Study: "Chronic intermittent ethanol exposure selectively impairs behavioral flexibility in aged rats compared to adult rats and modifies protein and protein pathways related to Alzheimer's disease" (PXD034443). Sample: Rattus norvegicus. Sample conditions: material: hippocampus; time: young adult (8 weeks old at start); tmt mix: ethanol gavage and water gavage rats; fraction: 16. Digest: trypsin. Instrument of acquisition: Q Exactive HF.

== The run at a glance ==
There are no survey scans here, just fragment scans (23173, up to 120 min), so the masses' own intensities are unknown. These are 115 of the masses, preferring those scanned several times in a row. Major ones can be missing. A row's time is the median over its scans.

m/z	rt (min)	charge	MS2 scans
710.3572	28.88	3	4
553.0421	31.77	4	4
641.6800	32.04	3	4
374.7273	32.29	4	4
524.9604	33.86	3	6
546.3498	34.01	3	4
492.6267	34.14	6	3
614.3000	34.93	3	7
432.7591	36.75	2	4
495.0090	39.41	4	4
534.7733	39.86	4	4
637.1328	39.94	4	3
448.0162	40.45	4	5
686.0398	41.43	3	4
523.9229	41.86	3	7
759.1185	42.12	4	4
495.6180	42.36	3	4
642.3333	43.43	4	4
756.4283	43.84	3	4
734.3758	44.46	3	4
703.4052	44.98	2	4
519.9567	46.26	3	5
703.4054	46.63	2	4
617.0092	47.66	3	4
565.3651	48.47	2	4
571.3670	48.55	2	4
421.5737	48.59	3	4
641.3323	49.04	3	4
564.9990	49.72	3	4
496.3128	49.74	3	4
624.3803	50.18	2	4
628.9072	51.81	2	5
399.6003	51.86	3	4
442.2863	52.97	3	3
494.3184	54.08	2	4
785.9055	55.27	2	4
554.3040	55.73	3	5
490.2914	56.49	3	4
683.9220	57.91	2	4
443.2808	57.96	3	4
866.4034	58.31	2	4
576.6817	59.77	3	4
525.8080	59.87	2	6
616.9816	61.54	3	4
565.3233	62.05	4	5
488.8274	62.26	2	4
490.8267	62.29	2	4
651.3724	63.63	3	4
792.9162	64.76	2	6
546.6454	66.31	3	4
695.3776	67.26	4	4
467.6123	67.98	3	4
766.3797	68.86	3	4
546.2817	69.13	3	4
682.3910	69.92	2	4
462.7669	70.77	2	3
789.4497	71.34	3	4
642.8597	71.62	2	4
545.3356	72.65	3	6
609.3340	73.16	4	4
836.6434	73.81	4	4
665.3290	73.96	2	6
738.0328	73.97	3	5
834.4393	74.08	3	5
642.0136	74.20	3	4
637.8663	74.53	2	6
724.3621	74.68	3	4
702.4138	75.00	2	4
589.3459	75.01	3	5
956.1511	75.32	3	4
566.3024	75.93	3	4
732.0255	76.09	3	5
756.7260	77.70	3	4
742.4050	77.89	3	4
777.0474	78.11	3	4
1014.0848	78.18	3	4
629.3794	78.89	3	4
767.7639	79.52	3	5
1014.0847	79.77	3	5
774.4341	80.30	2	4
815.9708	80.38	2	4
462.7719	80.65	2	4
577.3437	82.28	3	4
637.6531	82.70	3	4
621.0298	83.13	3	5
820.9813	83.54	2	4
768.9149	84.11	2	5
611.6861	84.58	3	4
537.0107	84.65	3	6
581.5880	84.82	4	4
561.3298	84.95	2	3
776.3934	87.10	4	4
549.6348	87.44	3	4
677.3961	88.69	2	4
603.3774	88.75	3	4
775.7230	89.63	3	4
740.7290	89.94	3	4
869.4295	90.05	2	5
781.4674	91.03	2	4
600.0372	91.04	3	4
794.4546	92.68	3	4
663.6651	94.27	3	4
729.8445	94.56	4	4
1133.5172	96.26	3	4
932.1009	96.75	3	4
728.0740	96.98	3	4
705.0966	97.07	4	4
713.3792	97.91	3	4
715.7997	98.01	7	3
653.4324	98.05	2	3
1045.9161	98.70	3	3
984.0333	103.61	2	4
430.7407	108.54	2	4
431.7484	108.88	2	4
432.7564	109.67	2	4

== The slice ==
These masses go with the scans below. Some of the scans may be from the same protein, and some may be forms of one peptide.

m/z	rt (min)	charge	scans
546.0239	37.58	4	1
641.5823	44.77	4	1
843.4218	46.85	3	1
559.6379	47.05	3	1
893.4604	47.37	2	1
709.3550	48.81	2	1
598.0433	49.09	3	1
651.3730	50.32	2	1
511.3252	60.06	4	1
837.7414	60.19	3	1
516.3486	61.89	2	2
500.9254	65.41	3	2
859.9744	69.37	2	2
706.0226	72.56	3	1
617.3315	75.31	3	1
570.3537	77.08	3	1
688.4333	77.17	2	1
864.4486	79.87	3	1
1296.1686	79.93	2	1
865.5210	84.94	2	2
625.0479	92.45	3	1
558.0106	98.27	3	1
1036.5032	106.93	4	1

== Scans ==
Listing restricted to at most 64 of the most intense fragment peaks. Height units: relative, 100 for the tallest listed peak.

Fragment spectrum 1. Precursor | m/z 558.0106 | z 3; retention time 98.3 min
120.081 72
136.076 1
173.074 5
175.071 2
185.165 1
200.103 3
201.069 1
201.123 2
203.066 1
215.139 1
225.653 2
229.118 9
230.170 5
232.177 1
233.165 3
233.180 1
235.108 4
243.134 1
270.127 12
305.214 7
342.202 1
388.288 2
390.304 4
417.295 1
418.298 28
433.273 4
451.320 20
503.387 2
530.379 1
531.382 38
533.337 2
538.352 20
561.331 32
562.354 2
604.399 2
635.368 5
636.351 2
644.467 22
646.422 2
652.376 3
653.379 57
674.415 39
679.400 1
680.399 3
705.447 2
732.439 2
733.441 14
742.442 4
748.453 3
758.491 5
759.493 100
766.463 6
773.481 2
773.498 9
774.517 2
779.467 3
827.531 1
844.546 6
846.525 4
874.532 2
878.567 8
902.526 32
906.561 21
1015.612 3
Best match: [TMTpro]-LILDFLN[Deamidated]SK[TMTpro] (secure)
Source protein: WD repeat domain 47 (Wdr47, G3V9M3)
Annotated peaks: F immonium (120.081); int. N[Deamidated]S-CO (175.071); int. LD-CO (201.123); int. N[Deamidated]S (203.066); int. LD (229.118); intact tag (305.214); int. ILD (342.202); a1 (390.304); b1 (418.298); y1 (451.320); a2 (503.387); b2 (531.382); y2 (538.352); y3-H2O (635.368); y3-NH3 (636.351); b3 (644.467); y3 (653.379); y4-H2O (748.453); b4 (759.493); y4 (766.463); a5 (878.567); b5 (906.561)

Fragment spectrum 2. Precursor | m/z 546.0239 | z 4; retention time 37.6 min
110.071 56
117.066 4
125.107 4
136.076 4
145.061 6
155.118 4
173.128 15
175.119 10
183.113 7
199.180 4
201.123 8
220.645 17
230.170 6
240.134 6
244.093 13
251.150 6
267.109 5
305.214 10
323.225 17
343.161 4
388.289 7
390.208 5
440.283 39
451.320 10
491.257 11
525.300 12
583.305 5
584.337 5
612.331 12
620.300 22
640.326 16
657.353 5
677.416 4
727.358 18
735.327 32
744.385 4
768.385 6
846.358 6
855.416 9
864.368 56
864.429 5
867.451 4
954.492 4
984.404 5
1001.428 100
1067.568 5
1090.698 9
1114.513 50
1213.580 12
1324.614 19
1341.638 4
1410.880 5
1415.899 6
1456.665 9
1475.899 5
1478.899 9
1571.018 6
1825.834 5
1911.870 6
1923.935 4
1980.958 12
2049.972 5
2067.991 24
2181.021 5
Best match: [TMTpro]-LSGYDQVLHEDETTNR (secure)
Source protein: Guanine nucleotide-binding protein G(o) subunit alpha (Gnao1, P59215)
Annotated peaks: H immonium (110.071); int. SG-CO (117.066); Y immonium (136.076); int. SG (145.061); y1 (175.119); int. DQ (244.093); int. LH (251.150); int. HE (267.109); intact tag (305.214); int. DQV (343.161); y3 (390.208); y4 (491.257); y5 (620.300); y6 (735.327); y7-H2O (846.358); y7 (864.368); y8-NH3 (984.404); y8 (1001.428); b7 (1067.568); y9 (1114.513); y10 (1213.580); y11-NH3 (1324.614); y11 (1341.638); y12 (1456.665)

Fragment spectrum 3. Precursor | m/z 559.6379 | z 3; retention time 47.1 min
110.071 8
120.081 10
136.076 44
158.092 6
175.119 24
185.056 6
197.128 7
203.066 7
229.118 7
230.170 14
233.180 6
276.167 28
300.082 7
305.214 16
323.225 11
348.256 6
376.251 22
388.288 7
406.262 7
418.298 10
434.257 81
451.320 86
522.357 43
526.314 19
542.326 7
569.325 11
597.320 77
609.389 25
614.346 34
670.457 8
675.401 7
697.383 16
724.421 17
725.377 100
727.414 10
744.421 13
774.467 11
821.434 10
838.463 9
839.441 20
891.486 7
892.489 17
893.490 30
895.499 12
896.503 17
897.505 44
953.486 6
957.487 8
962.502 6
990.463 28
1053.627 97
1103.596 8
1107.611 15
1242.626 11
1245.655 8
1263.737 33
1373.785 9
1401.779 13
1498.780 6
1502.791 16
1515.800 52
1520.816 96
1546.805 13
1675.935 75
Best match: [TMTpro]-EYQLN[Deamidated]DSAK[TMTpro] (secure)
Source protein: Guanine nucleotide-binding protein G(o) subunit alpha (Gnao1, P59215)
Annotated peaks: Y immonium (136.076); intact tag (305.214); a1 (406.262); b1 (434.257); y1 (451.320); y2 (522.357); a2 (569.325); b2 (597.320); y3 (609.389); a3 (697.383); y4 (724.421); b3 (725.377); b4-NH3 (821.434); b4 (838.463); y5 (839.441); b5 (953.486)

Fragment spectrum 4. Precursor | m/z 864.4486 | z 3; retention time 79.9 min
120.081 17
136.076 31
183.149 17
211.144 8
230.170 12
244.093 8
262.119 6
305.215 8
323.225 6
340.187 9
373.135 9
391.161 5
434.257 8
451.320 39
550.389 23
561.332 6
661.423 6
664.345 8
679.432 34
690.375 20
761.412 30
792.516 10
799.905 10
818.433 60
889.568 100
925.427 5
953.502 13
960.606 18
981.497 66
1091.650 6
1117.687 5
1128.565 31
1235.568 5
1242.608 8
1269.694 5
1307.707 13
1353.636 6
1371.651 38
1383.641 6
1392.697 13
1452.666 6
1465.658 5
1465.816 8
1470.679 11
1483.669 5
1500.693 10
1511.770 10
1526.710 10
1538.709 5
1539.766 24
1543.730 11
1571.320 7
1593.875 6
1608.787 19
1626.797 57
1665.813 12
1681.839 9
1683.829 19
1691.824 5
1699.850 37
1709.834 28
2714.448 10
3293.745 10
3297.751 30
Best match: [TMTpro]-AANEAGYFNEEMAPIEVK[TMTpro] (secure)
Source protein: 3-ketoacyl-CoA thiolase, mitochondrial (Acaa2, P13437)
Annotated peaks: F immonium (120.081); Y immonium (136.076); int. PI-CO (183.149); int. PI (211.144); int. NE (244.093); int. FN (262.119); intact tag (305.215); int. PIE (340.187); int. NEE (373.135); int. FNE (391.161); y1 (451.320); y2 (550.389); b3 (561.332); y3-H2O (661.423); y3 (679.432); b4 (690.375); b5 (761.412); y4 (792.516); b6 (818.433); y5 (889.568); a7 (953.502); y6 (960.606); b7 (981.497); y7 (1091.650); b8 (1128.565); b9 (1242.608); b10-H2O (1353.636); b10 (1371.651); b11-NH3 (1483.669); b11 (1500.693)

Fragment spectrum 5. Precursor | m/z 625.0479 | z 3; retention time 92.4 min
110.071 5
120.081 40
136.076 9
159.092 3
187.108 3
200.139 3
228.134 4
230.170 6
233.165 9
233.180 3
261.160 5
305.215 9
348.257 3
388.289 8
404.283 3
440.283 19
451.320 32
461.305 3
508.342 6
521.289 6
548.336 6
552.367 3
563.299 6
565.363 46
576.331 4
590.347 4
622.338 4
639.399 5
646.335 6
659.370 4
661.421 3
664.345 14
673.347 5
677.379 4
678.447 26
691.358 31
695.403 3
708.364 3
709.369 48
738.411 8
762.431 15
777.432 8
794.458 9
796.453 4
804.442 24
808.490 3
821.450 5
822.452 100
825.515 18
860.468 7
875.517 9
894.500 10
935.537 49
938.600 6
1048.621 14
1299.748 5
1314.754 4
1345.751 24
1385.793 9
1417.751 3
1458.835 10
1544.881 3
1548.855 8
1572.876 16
Best match: [TMTpro]-TDTSIILFLNK[TMTpro] (secure)
Source protein: a variant or close relative of Guanine nucleotide-binding protein G(o) subunit alpha (Gnao1, P59215)
Annotated peaks: F immonium (120.081); int. LN-CO (200.139); int. LN (228.134); int. LF-CO (233.165); int. LF (261.160); intact tag (305.215); y1 (451.320); b2 (521.289); y2-NH3 (548.336); y2 (565.363); b3 (622.338); y3-NH3 (661.421); y3 (678.447); b4-H2O (691.358); b4 (709.369); a5 (794.458); b5-H2O (804.442); y4-NH3 (808.490); b5 (822.452); y4 (825.515); b6 (935.537); y5 (938.600); b7 (1048.621)

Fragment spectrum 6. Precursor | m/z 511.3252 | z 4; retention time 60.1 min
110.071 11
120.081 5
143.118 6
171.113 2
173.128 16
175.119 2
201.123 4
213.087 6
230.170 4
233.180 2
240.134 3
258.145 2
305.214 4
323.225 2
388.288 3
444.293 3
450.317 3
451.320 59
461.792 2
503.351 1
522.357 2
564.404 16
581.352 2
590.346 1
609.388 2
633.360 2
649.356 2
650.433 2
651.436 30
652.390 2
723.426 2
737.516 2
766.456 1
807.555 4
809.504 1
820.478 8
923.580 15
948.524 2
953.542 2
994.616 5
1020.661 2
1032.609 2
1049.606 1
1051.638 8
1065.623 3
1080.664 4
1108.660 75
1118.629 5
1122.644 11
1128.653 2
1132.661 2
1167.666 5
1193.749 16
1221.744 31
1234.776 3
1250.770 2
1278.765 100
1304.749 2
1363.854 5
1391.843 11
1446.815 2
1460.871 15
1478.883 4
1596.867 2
Best match: [TMTpro]-K[TMTpro]ADAGGLGISIK[TMTpro] (secure)
Source protein: Alpha-1-syntrophin (Snta1, A0A8J8Y1B9)
Annotated peaks: int. GL-CO (143.118); int. GL (171.113); int. IS-CO (173.128); int. IS (201.123); int. GIS-H2O (240.134); int. GIS (258.145); intact tag (305.214); y1 (451.320); y2 (564.404); y3 (651.436); b1 (737.516); b3 (923.580); b4 (994.616); b5 (1051.638); a6 (1080.664); b6 (1108.660); a7 (1193.749); b7 (1221.744); a8 (1250.770); b8 (1278.765); a9 (1363.854); b9 (1391.843); b10-H2O (1460.871); b10 (1478.883)

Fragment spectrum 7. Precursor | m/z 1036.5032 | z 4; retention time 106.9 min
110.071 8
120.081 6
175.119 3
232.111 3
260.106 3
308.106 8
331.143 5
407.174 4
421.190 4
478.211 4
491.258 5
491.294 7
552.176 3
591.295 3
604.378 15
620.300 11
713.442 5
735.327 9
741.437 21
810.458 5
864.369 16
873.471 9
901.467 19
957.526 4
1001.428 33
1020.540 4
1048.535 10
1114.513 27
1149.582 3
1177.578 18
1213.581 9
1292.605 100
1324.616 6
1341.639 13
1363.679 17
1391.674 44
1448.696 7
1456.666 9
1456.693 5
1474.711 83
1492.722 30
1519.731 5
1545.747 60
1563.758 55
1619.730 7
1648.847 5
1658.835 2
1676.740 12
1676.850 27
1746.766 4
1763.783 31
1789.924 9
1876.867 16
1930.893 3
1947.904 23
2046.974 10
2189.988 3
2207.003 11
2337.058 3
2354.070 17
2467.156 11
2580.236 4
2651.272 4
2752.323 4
Compared with scan 2, this peptide measures about 1961.92 Da heavier. The peaks in common include scan 2's y5, y6, y7, y8, y9, y10, y11 and y12.
Best match: [TMTpro]-WIHC[Carbamidomethyl]FEDVTAIIFC[Carbamidomethyl]VALSGYDQVLHEDETTNR (secure)
Source protein: Guanine nucleotide-binding protein G(o) subunit alpha (Gnao1, P59215)
Annotated peaks: H immonium (110.071); F immonium (120.081); y1 (175.119); int. C[Carbamidomethyl]V-CO (232.111); int. C[Carbamidomethyl]V (260.106); int. C[Carbamidomethyl]F (308.106); int. C[Carbamidomethyl]VA (331.143); int. FC[Carbamidomethyl]V (407.174); int. IFC[Carbamidomethyl] (421.190); int. FC[Carbamidomethyl]VA (478.211); y4 (491.258); b1 (491.294); int. C[Carbamidomethyl]FED (552.176); b2 (604.378); y5 (620.300); a3 (713.442); y6 (735.327); b3 (741.437); y7 (864.369); a4 (873.471); b4 (901.467); y8 (1001.428); a5 (1020.540); b5 (1048.535); y9 (1114.513); a6 (1149.582); b6 (1177.578); y10 (1213.581); b7 (1292.605); y11-NH3 (1324.616); y11 (1341.639); a8 (1363.679); b8 (1391.674); y12 (1456.666); b9-H2O (1474.711); b9 (1492.722); b10-H2O (1545.747); b10 (1563.758); y13 (1619.730); a11 (1648.847); b11-H2O (1658.835); y14 (1676.740); b11 (1676.850); y15-NH3 (1746.766); y15 (1763.783); b12 (1789.924); y16 (1876.867); y17-NH3 (1930.893); y17 (1947.904); y18 (2046.974); y19-NH3 (2189.988); y19 (2207.003); y20-NH3 (2337.058); y20 (2354.070); y21 (2467.156); y22 (2580.236); y23 (2651.272); y24 (2752.323)

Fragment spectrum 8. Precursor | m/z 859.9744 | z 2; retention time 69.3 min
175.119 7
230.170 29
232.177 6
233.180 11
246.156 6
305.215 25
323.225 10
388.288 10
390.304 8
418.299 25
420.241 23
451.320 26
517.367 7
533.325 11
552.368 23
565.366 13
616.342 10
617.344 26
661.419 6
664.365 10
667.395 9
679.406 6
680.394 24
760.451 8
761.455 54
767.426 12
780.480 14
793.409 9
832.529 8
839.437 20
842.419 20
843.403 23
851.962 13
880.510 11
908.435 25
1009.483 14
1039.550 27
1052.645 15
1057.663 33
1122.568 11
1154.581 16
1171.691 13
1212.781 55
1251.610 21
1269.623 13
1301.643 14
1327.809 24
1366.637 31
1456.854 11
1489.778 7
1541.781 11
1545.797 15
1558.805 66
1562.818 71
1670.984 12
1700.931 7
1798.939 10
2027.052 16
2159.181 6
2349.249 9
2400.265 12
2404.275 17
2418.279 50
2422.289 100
Best match: [TMTpro]-LFDSIC[Carbamidomethyl]NNK[TMTpro] (secure)
Source protein: Guanine nucleotide-binding protein G(o) subunit alpha (Gnao1, P59215) (or a close relative)
Annotated peaks: intact tag (305.215); a1 (390.304); b1 (418.299); y1 (451.320); b2 (565.366); y3 (679.406); b3 (680.394); b4 (767.426); y4 (839.437); b5 (880.510); y6 (1039.550); b7 (1154.581); b8-NH3 (1251.610); y8 (1301.643)

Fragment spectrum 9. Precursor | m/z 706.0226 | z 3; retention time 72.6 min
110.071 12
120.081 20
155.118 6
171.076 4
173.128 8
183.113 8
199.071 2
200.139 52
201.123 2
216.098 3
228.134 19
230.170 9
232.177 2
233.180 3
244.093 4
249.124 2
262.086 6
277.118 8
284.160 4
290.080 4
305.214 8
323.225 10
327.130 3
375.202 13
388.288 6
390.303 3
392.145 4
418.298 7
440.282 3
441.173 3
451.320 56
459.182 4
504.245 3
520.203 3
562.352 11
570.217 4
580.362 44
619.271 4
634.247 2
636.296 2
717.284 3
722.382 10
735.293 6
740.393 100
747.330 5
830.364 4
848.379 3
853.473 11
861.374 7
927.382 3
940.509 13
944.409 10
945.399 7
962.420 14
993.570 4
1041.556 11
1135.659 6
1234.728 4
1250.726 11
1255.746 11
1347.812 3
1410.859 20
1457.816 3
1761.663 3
Best match: NLFEDQNTLTSIC[Carbamidomethyl]EK[TMTpro] (secure)
Source protein: Exportin-2 (Cse1l, A0ABK0L107)
Annotated peaks: F immonium (120.081); int. SI-CO (173.128); int. SI-H2O (183.113); a2 (200.139); int. SI (201.123); int. NT (216.098); b2 (228.134); int. DQ (244.093); int. FE-CO (249.124); int. C[Carbamidomethyl]E-CO (262.086); int. FE (277.118); int. C[Carbamidomethyl]E (290.080); intact tag (305.214); b3 (375.202); int. FED (392.145); y1 (451.320); int. DQNT (459.182); b4 (504.245); int. FEDQ (520.203); y2-H2O (562.352); y2 (580.362); b5 (619.271); y3-H2O (722.382); y3 (740.393); b6 (747.330); y4 (853.473); b7 (861.374); y5 (940.509); b8-H2O (944.409); b8-NH3 (945.399); b8 (962.420); y6 (1041.556)

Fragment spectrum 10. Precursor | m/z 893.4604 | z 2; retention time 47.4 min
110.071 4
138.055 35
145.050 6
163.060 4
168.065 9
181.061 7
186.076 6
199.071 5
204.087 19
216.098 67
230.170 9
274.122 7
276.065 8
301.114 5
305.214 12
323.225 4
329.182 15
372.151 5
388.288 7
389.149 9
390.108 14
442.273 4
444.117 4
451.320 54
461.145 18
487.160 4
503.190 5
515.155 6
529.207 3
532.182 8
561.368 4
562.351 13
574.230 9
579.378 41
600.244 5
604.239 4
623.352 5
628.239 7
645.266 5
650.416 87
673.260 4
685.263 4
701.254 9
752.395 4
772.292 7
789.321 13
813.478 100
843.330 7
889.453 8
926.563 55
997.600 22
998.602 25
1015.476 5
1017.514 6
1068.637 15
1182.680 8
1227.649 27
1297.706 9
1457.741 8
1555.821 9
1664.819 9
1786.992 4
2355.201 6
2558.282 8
Best match: SQIC[Carbamidomethyl]DNAALYAQK[TMTpro] (secure)
Source protein: Exportin-2 (Cse1l, A0ABK0L107)
Annotated peaks: b2-NH3 (199.071); b2 (216.098); int. IC[Carbamidomethyl] (274.122); int. C[Carbamidomethyl]D (276.065); int. DNA (301.114); intact tag (305.214); b3 (329.182); int. DNAA (372.151); int. IC[Carbamidomethyl]D (389.149); int. C[Carbamidomethyl]DN (390.108); y1 (451.320); int. C[Carbamidomethyl]DNA (461.145); int. IC[Carbamidomethyl]DN (503.190); y2-H2O (561.368); y2-NH3 (562.351); y2 (579.378); b5 (604.239); y3 (650.416); b6-NH3 (701.254); b7-NH3 (772.292); b7 (789.321); y4 (813.478); b8-NH3 (843.330); y5 (926.563); y6 (997.600); y6 13C (998.602); y7 (1068.637); y8 (1182.680); y9 (1297.706); y10 (1457.741)

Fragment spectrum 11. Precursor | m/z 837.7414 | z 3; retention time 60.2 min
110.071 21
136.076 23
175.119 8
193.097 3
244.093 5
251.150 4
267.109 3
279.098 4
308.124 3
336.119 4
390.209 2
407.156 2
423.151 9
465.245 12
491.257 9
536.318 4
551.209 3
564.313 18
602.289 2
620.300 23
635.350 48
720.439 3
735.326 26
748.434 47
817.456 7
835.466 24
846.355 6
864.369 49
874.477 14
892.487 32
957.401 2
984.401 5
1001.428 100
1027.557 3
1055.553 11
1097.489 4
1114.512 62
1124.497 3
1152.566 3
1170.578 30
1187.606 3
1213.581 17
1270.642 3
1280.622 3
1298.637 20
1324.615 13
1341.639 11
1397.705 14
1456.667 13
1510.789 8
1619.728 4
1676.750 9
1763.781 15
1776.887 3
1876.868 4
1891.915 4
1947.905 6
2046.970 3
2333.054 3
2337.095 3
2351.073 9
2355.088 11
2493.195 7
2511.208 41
Relative to scan 2, the neutral mass is about 330.14 Da heavier. Shared peaks include that scan's y5, y6, y7, y8, y9, y10, y11 and y12. Shifted by that mass: scan 2's b7 to 1397.705 (b10 here).
Best match: [TMTpro]-C[Carbamidomethyl]VALSGYDQVLHEDETTNR (secure)
Source protein: Guanine nucleotide-binding protein G(o) subunit alpha (Gnao1, P59215)
Annotated peaks: H immonium (110.071); Y immonium (136.076); y1 (175.119); int. DQ (244.093); int. LH (251.150); int. HE (267.109); int. YD (279.098); int. SGY (308.124); int. GYD (336.119); y3 (390.209); int. YDQ (407.156); int. SGYD (423.151); b1 (465.245); y4 (491.257); a2 (536.318); b2 (564.313); y5-H2O (602.289); y5 (620.300); b3 (635.350); a4 (720.439); y6 (735.326); b4 (748.434); b5-H2O (817.456); b5 (835.466); y7-H2O (846.355); y7 (864.369); b6-H2O (874.477); b6 (892.487); y8-NH3 (984.401); y8 (1001.428); a7 (1027.557); b7 (1055.553); y9-NH3 (1097.489); y9 (1114.512); b8-H2O (1152.566); b8 (1170.578); y10 (1213.581); a9 (1270.642); b9-H2O (1280.622); b9 (1298.637); y11-NH3 (1324.615); y11 (1341.639); b10 (1397.705); y12 (1456.667); b11 (1510.789); y13 (1619.728); y14 (1676.750); y15 (1763.781); b13 (1776.887); y16 (1876.868); b14 (1891.915); y17 (1947.905); y18 (2046.970); b18 (2337.095); precursor (2511.208)

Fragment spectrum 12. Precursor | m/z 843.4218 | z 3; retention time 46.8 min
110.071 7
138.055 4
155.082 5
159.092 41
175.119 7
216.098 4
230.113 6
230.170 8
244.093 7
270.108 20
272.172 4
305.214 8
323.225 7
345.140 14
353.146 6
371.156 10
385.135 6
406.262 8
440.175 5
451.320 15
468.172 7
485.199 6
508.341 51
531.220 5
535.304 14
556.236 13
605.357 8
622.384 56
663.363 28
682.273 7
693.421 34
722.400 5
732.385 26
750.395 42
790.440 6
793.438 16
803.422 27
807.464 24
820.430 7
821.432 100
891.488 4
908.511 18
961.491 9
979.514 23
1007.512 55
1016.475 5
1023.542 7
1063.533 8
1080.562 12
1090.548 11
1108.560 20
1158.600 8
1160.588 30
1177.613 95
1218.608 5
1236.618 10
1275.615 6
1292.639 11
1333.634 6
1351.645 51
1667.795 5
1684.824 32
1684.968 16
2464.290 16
Best match: [TMTpro]-TEQSAWTQDPGDTNANGK[TMTpro] (secure)
Source protein: Protein LYRIC (Mtdh, Q9Z1W6)
Annotated peaks: int. PG (155.082); W immonium (159.092); int. QS (216.098); int. TQ (230.113); int. QD (244.093); int. DPG (270.108); intact tag (305.214); int. EQS (345.140); int. PGDT (371.156); int. DPGD (385.135); b1 (406.262); y1 (451.320); int. PGDTN (485.199); y2 (508.341); int. WTQD (531.220); b2 (535.304); int. PGDTNA (556.236); y3-NH3 (605.357); y3 (622.384); b3 (663.363); y4 (693.421); a4 (722.400); b4-H2O (732.385); b4 (750.395); y5-NH3 (790.440); a5 (793.438); b5-H2O (803.422); y5 (807.464); b5 (821.432); y6-NH3 (891.488); y6 (908.511); a6 (979.514); b6 (1007.512); y7 (1023.542); y8-NH3 (1063.533); y8 (1080.562); b7-H2O (1090.548); b7 (1108.560); y9-NH3 (1160.588); y9 (1177.613); b8-H2O (1218.608); b8 (1236.618); y10-NH3 (1275.615); y10 (1292.639); b9-H2O (1333.634); b9 (1351.645)

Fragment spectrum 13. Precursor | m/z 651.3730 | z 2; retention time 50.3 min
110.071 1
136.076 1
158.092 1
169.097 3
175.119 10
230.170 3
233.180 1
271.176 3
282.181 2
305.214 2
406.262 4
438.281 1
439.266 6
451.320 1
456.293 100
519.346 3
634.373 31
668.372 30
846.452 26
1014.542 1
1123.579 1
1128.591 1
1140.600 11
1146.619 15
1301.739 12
Best match: [TMTpro]-TLDPDPAIR (secure)
Source protein: Exportin-2 (Cse1l, A0ABK0L107)
Annotated peaks: y1-NH3 (158.092); int. PA (169.097); y1 (175.119); y2-NH3 (271.176); int. PAI (282.181); intact tag (305.214); b1 (406.262); y4-H2O (438.281); y4-NH3 (439.266); y4 (456.293); b2 (519.346); b3 (634.373); y6 (668.372); b5 (846.452); b7 (1014.542); precursor (1301.739)

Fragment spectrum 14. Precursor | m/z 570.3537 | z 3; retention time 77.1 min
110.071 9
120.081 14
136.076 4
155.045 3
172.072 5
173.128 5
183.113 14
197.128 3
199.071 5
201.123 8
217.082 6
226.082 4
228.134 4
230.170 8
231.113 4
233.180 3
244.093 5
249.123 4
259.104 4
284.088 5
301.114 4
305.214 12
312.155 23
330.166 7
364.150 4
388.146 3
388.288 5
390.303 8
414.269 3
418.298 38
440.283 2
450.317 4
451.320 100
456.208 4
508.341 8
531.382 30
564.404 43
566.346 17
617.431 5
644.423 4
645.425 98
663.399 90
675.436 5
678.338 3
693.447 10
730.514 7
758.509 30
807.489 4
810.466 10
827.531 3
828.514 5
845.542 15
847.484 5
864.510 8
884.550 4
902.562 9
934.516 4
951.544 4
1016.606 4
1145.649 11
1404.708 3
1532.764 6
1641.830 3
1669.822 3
Best match: [TMTpro]-ILNLSGNELK[TMTpro] (secure)
Source protein: Nuclear RNA export factor 1 (Nxf1, O88984)
Annotated peaks: int. GN (172.072); int. LS-CO (173.128); int. LS-H2O (183.113); int. LS (201.123); int. NE-H2O (226.082); int. LN (228.134); int. NE (244.093); int. SGN (259.104); int. GNE (301.114); intact tag (305.214); int. SGNE (388.146); a1 (390.303); b1 (418.298); y1 (451.320); b2 (531.382); y2 (564.404); a3 (617.431); b3 (645.425); y3-H2O (675.436); y3 (693.447); a4 (730.514); b4 (758.509); y4 (807.489); b5-H2O (827.531); b5-NH3 (828.514); b5 (845.542); y5-NH3 (847.484); y5 (864.510); b6-H2O (884.550); b6 (902.562); y6-NH3 (934.516); y6 (951.544); b7 (1016.606); b8 (1145.649)

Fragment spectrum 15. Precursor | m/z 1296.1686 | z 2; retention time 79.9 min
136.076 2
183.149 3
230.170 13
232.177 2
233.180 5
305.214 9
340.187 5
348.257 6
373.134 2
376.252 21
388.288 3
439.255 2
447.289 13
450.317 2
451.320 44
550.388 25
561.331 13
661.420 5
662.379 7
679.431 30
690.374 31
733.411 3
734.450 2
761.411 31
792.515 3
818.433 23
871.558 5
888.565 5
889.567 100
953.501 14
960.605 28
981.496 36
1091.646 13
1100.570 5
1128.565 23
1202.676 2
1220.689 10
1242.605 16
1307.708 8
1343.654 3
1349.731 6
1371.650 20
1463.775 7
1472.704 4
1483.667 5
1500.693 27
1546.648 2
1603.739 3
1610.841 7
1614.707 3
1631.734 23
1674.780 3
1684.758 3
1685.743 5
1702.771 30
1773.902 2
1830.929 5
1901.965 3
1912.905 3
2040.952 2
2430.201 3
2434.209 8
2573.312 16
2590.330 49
Same neutral mass as scan 4, in a different charge state and at about the same time. Shared peaks include that scan's b11, y1, y2, y3, y4, y5, y6 and y7.
Best match: [TMTpro]-AANEAGYFNEEMAPIEVK[TMTpro] (secure)
Source protein: 3-ketoacyl-CoA thiolase, mitochondrial (Acaa2, P13437)
Annotated peaks: Y immonium (136.076); intact tag (305.214); int. PIE (340.187); a1 (348.257); int. NEE (373.134); b1 (376.252); int. PIEV (439.255); b2 (447.289); y1 (451.320); y2 (550.388); b3 (561.331); y3-H2O (661.420); a4 (662.379); y3 (679.431); b4 (690.374); b5 (761.411); y4 (792.515); b6 (818.433); y5-H2O (871.558); y5 (889.567); a7 (953.501); y6 (960.605); b7 (981.496); y7 (1091.646); a8 (1100.570); b8 (1128.565); y8-H2O (1202.676); y8 (1220.689); b9 (1242.605); a10 (1343.654); y9 (1349.731); b10 (1371.650); y10 (1463.775); a11 (1472.704); b11-NH3 (1483.667); b11 (1500.693); a12 (1603.739); y11 (1610.841); b12-NH3 (1614.707); b12 (1631.734); a13 (1674.780); b13-H2O (1684.758); b13-NH3 (1685.743); b13 (1702.771); y12 (1773.902); y13 (1830.929); y14 (1901.965); b15 (1912.905)

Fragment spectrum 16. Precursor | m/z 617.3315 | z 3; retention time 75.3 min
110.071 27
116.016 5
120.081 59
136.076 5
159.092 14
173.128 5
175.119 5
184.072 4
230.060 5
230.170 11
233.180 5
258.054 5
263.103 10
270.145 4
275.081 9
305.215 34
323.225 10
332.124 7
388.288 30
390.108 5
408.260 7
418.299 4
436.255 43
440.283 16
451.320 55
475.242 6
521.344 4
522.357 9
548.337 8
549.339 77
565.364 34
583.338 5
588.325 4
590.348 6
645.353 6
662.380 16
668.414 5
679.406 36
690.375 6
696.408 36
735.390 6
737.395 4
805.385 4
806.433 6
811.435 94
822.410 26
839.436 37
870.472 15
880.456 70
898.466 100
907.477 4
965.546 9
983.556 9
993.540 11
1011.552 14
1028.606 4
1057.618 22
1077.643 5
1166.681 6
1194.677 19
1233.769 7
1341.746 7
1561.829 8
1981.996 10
Against scan 8, this peptide measures about 131.04 Da heavier. Shared peaks include scan 8's y1, y3 and y4. Shifted by that mass: that scan's b1 to 549.339 (b2 here), b2 to 696.408 (b3 here), b3 to 811.435 (b4 here), b4 to 898.466 (b5 here), b5 to 1011.552 (b6 here).
Best match: [TMTpro]-MLFDSIC[Carbamidomethyl]NNK[TMTpro] (secure)
Source protein: Guanine nucleotide-binding protein G(o) subunit alpha (Gnao1, P59215)
Annotated peaks: F immonium (120.081); int. FD (263.103); int. C[Carbamidomethyl]N (275.081); intact tag (305.215); a1 (408.260); b1 (436.255); y1 (451.320); a2 (521.344); y2-NH3 (548.337); b2 (549.339); y2 (565.364); y3-NH3 (662.380); a3 (668.414); y3 (679.406); b3 (696.408); b4 (811.435); y4-NH3 (822.410); y4 (839.436); a5 (870.472); b5-H2O (880.456); b5 (898.466); a6 (983.556); b6-H2O (993.540); b6 (1011.552)

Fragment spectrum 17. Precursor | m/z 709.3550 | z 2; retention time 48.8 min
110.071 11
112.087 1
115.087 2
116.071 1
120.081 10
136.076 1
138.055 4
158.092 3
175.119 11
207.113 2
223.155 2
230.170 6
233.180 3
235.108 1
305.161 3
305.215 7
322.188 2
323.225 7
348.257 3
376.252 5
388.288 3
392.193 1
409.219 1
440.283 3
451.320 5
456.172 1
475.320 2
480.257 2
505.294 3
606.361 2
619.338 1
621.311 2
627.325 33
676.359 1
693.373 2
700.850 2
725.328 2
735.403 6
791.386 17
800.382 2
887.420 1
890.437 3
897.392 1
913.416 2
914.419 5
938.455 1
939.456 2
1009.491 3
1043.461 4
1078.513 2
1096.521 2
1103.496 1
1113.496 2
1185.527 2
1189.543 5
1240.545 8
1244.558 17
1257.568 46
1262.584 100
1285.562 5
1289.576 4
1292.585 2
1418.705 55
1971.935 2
Best match: [TMTpro]-AENGDFASFR (secure)
Source protein: Histidine-rich glycoprotein (Hrg, Q99PS8)
Annotated peaks: R-NH3 immonium (112.087); F immonium (120.081); y1-NH3 (158.092); y1 (175.119); y2-NH3 (305.161); intact tag (305.215); y2 (322.188); a1 (348.257); b1 (376.252); y3-NH3 (392.193); y3 (409.219); y4 (480.257); b2 (505.294); b3 (619.338); y5 (627.325); b4 (676.359); y6-NH3 (725.328); b5 (791.386); y8 (913.416); b6 (938.455); b7 (1009.491); b8-H2O (1078.513); b8 (1096.521)

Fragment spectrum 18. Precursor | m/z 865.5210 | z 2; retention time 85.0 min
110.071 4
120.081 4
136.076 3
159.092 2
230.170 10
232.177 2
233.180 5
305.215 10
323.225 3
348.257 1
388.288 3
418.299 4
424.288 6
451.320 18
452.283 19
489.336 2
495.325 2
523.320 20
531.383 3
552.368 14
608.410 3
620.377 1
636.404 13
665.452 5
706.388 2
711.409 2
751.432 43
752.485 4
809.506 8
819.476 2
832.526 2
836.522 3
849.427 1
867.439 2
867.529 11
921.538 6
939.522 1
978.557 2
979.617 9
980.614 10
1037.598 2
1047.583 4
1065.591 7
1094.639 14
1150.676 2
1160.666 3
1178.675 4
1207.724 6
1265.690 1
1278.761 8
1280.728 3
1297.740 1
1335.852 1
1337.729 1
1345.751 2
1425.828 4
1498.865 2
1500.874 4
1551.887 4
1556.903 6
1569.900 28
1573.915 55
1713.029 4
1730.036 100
Best match: [TMTpro]-FAIDIGGSLTK[TMTpro] (secure)
Source protein: 4'-phosphopantetheine phosphatase (Pank4, Q923S8)
Annotated peaks: F immonium (120.081); intact tag (305.215); a1 (424.288); y1 (451.320); b1 (452.283); a2 (495.325); b2 (523.320); y2 (552.368); a3 (608.410); b3 (636.404); y3 (665.452); b4 (751.432); y4 (752.485); y5 (809.506); b6 (921.538); b7 (978.557); y7 (979.617); y7 13C (980.614); a8 (1037.598); b8-H2O (1047.583); b8 (1065.591); y8 (1094.639); a9 (1150.676); b9-H2O (1160.666); b9 (1178.675); y9 (1207.724); y10 (1278.761); precursor (1730.036)

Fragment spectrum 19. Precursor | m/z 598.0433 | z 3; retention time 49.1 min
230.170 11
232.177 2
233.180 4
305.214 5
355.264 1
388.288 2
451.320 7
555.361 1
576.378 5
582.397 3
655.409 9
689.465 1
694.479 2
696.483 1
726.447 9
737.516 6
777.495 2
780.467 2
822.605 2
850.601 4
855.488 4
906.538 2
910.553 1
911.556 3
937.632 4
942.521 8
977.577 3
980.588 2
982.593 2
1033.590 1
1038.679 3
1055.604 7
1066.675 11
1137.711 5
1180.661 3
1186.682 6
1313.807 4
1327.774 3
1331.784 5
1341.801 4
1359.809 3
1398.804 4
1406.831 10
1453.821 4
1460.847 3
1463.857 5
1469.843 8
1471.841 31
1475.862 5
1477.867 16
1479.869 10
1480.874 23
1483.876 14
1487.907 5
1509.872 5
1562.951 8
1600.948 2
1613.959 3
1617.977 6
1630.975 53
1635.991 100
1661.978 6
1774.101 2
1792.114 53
Best match: [TMTpro]-K[TMTpro]LSEAGFK[TMTpro] (probable)
Source protein: WD repeat domain 47 (Wdr47, G3V9M3)
Annotated peaks: intact tag (305.214); y1 (451.320); y3 (655.409); y4 (726.447); b1 (737.516); a2 (822.605); b2 (850.601); y5 (855.488); b3 (937.632); y6 (942.521); a4 (1038.679); y7 (1055.604); b4 (1066.675); b5 (1137.711); a7 (1313.807); b7 (1341.801); precursor (1792.114)

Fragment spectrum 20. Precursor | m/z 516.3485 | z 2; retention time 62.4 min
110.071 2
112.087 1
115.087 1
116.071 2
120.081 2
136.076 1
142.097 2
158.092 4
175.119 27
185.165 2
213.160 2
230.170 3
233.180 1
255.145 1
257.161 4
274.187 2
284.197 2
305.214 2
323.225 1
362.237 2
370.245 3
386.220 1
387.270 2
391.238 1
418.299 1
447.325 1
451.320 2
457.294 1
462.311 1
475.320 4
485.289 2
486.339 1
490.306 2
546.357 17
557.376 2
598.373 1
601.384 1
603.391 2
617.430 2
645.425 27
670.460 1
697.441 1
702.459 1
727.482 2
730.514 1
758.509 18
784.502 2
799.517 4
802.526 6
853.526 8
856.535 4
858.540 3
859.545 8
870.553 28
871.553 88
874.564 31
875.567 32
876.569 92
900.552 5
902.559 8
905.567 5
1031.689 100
Best match: [TMTpro]-GLAVLVR (secure)
Source protein: 4'-phosphopantetheine phosphatase (Pank4, Q923S8)
Annotated peaks: R-NH3 immonium (112.087); y1-NH3 (158.092); y1 (175.119); y2-NH3 (257.161); y2 (274.187); intact tag (305.214); b1 (362.237); y3-NH3 (370.245); y3 (387.270); a2 (447.325); b2 (475.320); y4 (486.339); b3 (546.357); y5 (557.376); a4 (617.430); b4 (645.425); y6 (670.460); a5 (730.514); b5 (758.509); precursor (1031.689)

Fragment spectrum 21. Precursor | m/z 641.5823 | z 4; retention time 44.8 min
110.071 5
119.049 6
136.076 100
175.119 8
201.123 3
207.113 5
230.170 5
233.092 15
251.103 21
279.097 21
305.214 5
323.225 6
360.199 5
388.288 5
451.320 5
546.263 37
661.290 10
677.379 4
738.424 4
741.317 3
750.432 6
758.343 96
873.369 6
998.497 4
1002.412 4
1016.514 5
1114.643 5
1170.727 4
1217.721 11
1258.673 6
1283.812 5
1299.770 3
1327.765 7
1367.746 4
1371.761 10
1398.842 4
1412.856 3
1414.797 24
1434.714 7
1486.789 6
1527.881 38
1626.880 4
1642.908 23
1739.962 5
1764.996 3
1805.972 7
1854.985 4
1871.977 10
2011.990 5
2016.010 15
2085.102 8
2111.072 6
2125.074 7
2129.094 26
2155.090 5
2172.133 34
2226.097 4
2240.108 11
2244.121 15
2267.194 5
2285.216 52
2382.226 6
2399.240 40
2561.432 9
Best match: YDLSGRPLNIK[TMTpro]EDPDGENAR (secure)
Source protein: Myelin expression factor 2 (Myef2, A0A0G2K402)
Annotated peaks: Y immonium (136.076); y1 (175.119); int. LS (201.123); a2 (251.103); b2 (279.097); intact tag (305.214); y3 (360.199); y5 (546.263); y6 (661.290); int. K[TMTpro]ED (677.379); y7-NH3 (741.317); y7 (758.343); y8 (873.369); b9-H2O (998.497); y9 (1002.412); b9 (1016.514); y10 (1434.714); b13 (1805.972); y14 (1871.977); y16 (2085.102); y17-NH3 (2155.090); y17 (2172.133); y18-H2O (2267.194); y18 (2285.216); y19-H2O (2382.226)

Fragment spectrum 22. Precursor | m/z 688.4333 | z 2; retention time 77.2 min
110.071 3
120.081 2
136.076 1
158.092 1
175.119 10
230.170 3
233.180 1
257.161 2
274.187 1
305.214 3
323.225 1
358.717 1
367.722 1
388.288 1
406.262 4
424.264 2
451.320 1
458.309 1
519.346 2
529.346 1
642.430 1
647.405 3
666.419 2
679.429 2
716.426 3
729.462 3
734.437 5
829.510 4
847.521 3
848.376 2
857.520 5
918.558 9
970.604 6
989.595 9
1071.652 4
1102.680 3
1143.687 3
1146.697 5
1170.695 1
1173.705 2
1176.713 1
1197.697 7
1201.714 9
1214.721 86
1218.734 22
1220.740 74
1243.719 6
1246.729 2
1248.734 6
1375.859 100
Best match: [TMTpro]-TIQSLAAIVR (secure)
Source protein: Guanine nucleotide-binding protein G(o) subunit alpha (Gnao1, P59215)
Annotated peaks: y1-NH3 (158.092); y1 (175.119); y2-NH3 (257.161); y2 (274.187); intact tag (305.214); b1 (406.262); y4 (458.309); b2 (519.346); y5 (529.346); y6 (642.430); b3 (647.405); precursor-H2O^2+ (679.429); b4-H2O (716.426); y7 (729.462); b4 (734.437); b5-H2O (829.510); b5 (847.521); y8 (857.520); b6 (918.558); y9 (970.604); b7 (989.595); b8 (1102.680); precursor (1375.859)

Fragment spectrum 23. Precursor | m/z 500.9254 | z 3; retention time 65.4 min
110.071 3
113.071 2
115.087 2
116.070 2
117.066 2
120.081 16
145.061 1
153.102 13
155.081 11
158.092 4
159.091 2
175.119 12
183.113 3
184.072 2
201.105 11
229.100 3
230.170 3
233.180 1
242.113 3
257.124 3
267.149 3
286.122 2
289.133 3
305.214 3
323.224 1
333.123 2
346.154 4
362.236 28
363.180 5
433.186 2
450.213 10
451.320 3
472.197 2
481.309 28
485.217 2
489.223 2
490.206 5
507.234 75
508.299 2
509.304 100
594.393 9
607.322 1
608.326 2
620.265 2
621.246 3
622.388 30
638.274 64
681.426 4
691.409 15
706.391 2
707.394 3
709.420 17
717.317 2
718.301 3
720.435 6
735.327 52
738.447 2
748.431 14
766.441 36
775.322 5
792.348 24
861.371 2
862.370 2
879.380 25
Best match: [TMTpro]-GFLSGPMGSGMR (secure)
Source protein: Myelin expression factor 2 (Myef2, A0A0G2K402)
Annotated peaks: int. SG-CO (117.066); F immonium (120.081); int. SG (145.061); int. GP (155.081); y1-NH3 (158.092); y1 (175.119); int. PM-CO (201.105); int. PM (229.100); int. SGP (242.113); int. GPM (286.122); y2-NH3 (289.133); intact tag (305.214); int. MGSG (333.123); y3-NH3 (346.154); b1 (362.236); y3 (363.180); y4-NH3 (433.186); y4 (450.213); a2 (481.309); y5-H2O (489.223); y5-NH3 (490.206); y5 (507.234); b2 (509.304); a3 (594.393); y6-H2O (620.265); y6-NH3 (621.246); b3 (622.388); y6 (638.274); a4 (681.426); b4-H2O (691.409); b4 (709.420); y7-H2O (717.317); y7-NH3 (718.301); y7 (735.327); a5 (738.447); b5-H2O (748.431); b5 (766.441); y8-NH3 (775.322); y8 (792.348); y9-H2O (861.371); y9 (879.380)

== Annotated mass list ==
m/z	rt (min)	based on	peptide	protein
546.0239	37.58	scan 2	[TMTpro]-LSGYDQVLHEDETTNR	Gnao1
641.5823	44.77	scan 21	YDLSGRPLNIK[TMTpro]EDPDGENAR	Myef2
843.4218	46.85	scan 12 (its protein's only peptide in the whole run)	[TMTpro]-TEQSAWTQDPGDTNANGK[TMTpro]	Mtdh (rests on one peptide)
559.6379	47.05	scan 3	[TMTpro]-EYQLN[Deamidated]DSAK[TMTpro]	Gnao1
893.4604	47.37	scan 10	SQIC[Carbamidomethyl]DNAALYAQK[TMTpro]	Cse1l
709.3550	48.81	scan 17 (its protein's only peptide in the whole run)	[TMTpro]-AENGDFASFR	Hrg (rests on one peptide)
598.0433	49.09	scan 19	[TMTpro]-K[TMTpro]LSEAGFK[TMTpro]	Wdr47
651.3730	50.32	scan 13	[TMTpro]-TLDPDPAIR	Cse1l
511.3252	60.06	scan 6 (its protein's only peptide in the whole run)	[TMTpro]-K[TMTpro]ADAGGLGISIK[TMTpro]	Snta1 (rests on one peptide)
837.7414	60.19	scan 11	[TMTpro]-C[Carbamidomethyl]VALSGYDQVLHEDETTNR	Gnao1
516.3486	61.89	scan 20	[TMTpro]-GLAVLVR	Pank4
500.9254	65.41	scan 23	[TMTpro]-GFLSGPMGSGMR	Myef2
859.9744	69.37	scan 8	[TMTpro]-LFDSIC[Carbamidomethyl]NNK[TMTpro]	Gnao1 (or a close relative)
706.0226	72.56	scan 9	NLFEDQNTLTSIC[Carbamidomethyl]EK[TMTpro]	Cse1l
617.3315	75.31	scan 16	[TMTpro]-MLFDSIC[Carbamidomethyl]NNK[TMTpro]	Gnao1
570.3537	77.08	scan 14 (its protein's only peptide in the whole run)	[TMTpro]-ILNLSGNELK[TMTpro]	Nxf1 (rests on one peptide)
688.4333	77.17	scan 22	[TMTpro]-TIQSLAAIVR	Gnao1
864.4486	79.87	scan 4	[TMTpro]-AANEAGYFNEEMAPIEVK[TMTpro]	Acaa2
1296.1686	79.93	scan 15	[TMTpro]-AANEAGYFNEEMAPIEVK[TMTpro]	Acaa2
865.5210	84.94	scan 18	[TMTpro]-FAIDIGGSLTK[TMTpro]	Pank4
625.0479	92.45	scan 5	[TMTpro]-TDTSIILFLNK[TMTpro]	a variant or close relative of Gnao1
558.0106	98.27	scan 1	[TMTpro]-LILDFLN[Deamidated]SK[TMTpro]	Wdr47
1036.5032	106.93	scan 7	[TMTpro]-WIHC[Carbamidomethyl]FEDVTAIIFC[Carbamidomethyl]VALSGYDQVLHEDETTNR	Gnao1

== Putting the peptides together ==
- Scans 1 and 19: 2 peptides of WD repeat domain 47 (Wdr47, G3V9M3). These scans cover residues 17-25 and 188-195 of its 928 residues.
- Scans 2, 3, 5, 7, 8, 11, 16 and 22: 8 peptides of Guanine nucleotide-binding protein G(o) subunit alpha (Gnao1, P59215) or of its close relatives.
- Scans 9, 10 and 13: 3 peptides of Exportin-2 (Cse1l, A0ABK0L107). These scans cover residues 18-26, 269-281 and 332-346 of its 978 residues.
- Scans 18 and 20: 2 peptides of 4'-phosphopantetheine phosphatase (Pank4, Q923S8). These scans cover residues 37-47 and 708-714 of its 773 residues.
- Scans 21 and 23: 2 peptides of Myelin expression factor 2 (Myef2, A0A0G2K402). These scans cover residues 155-174 and 495-506 of its 591 residues.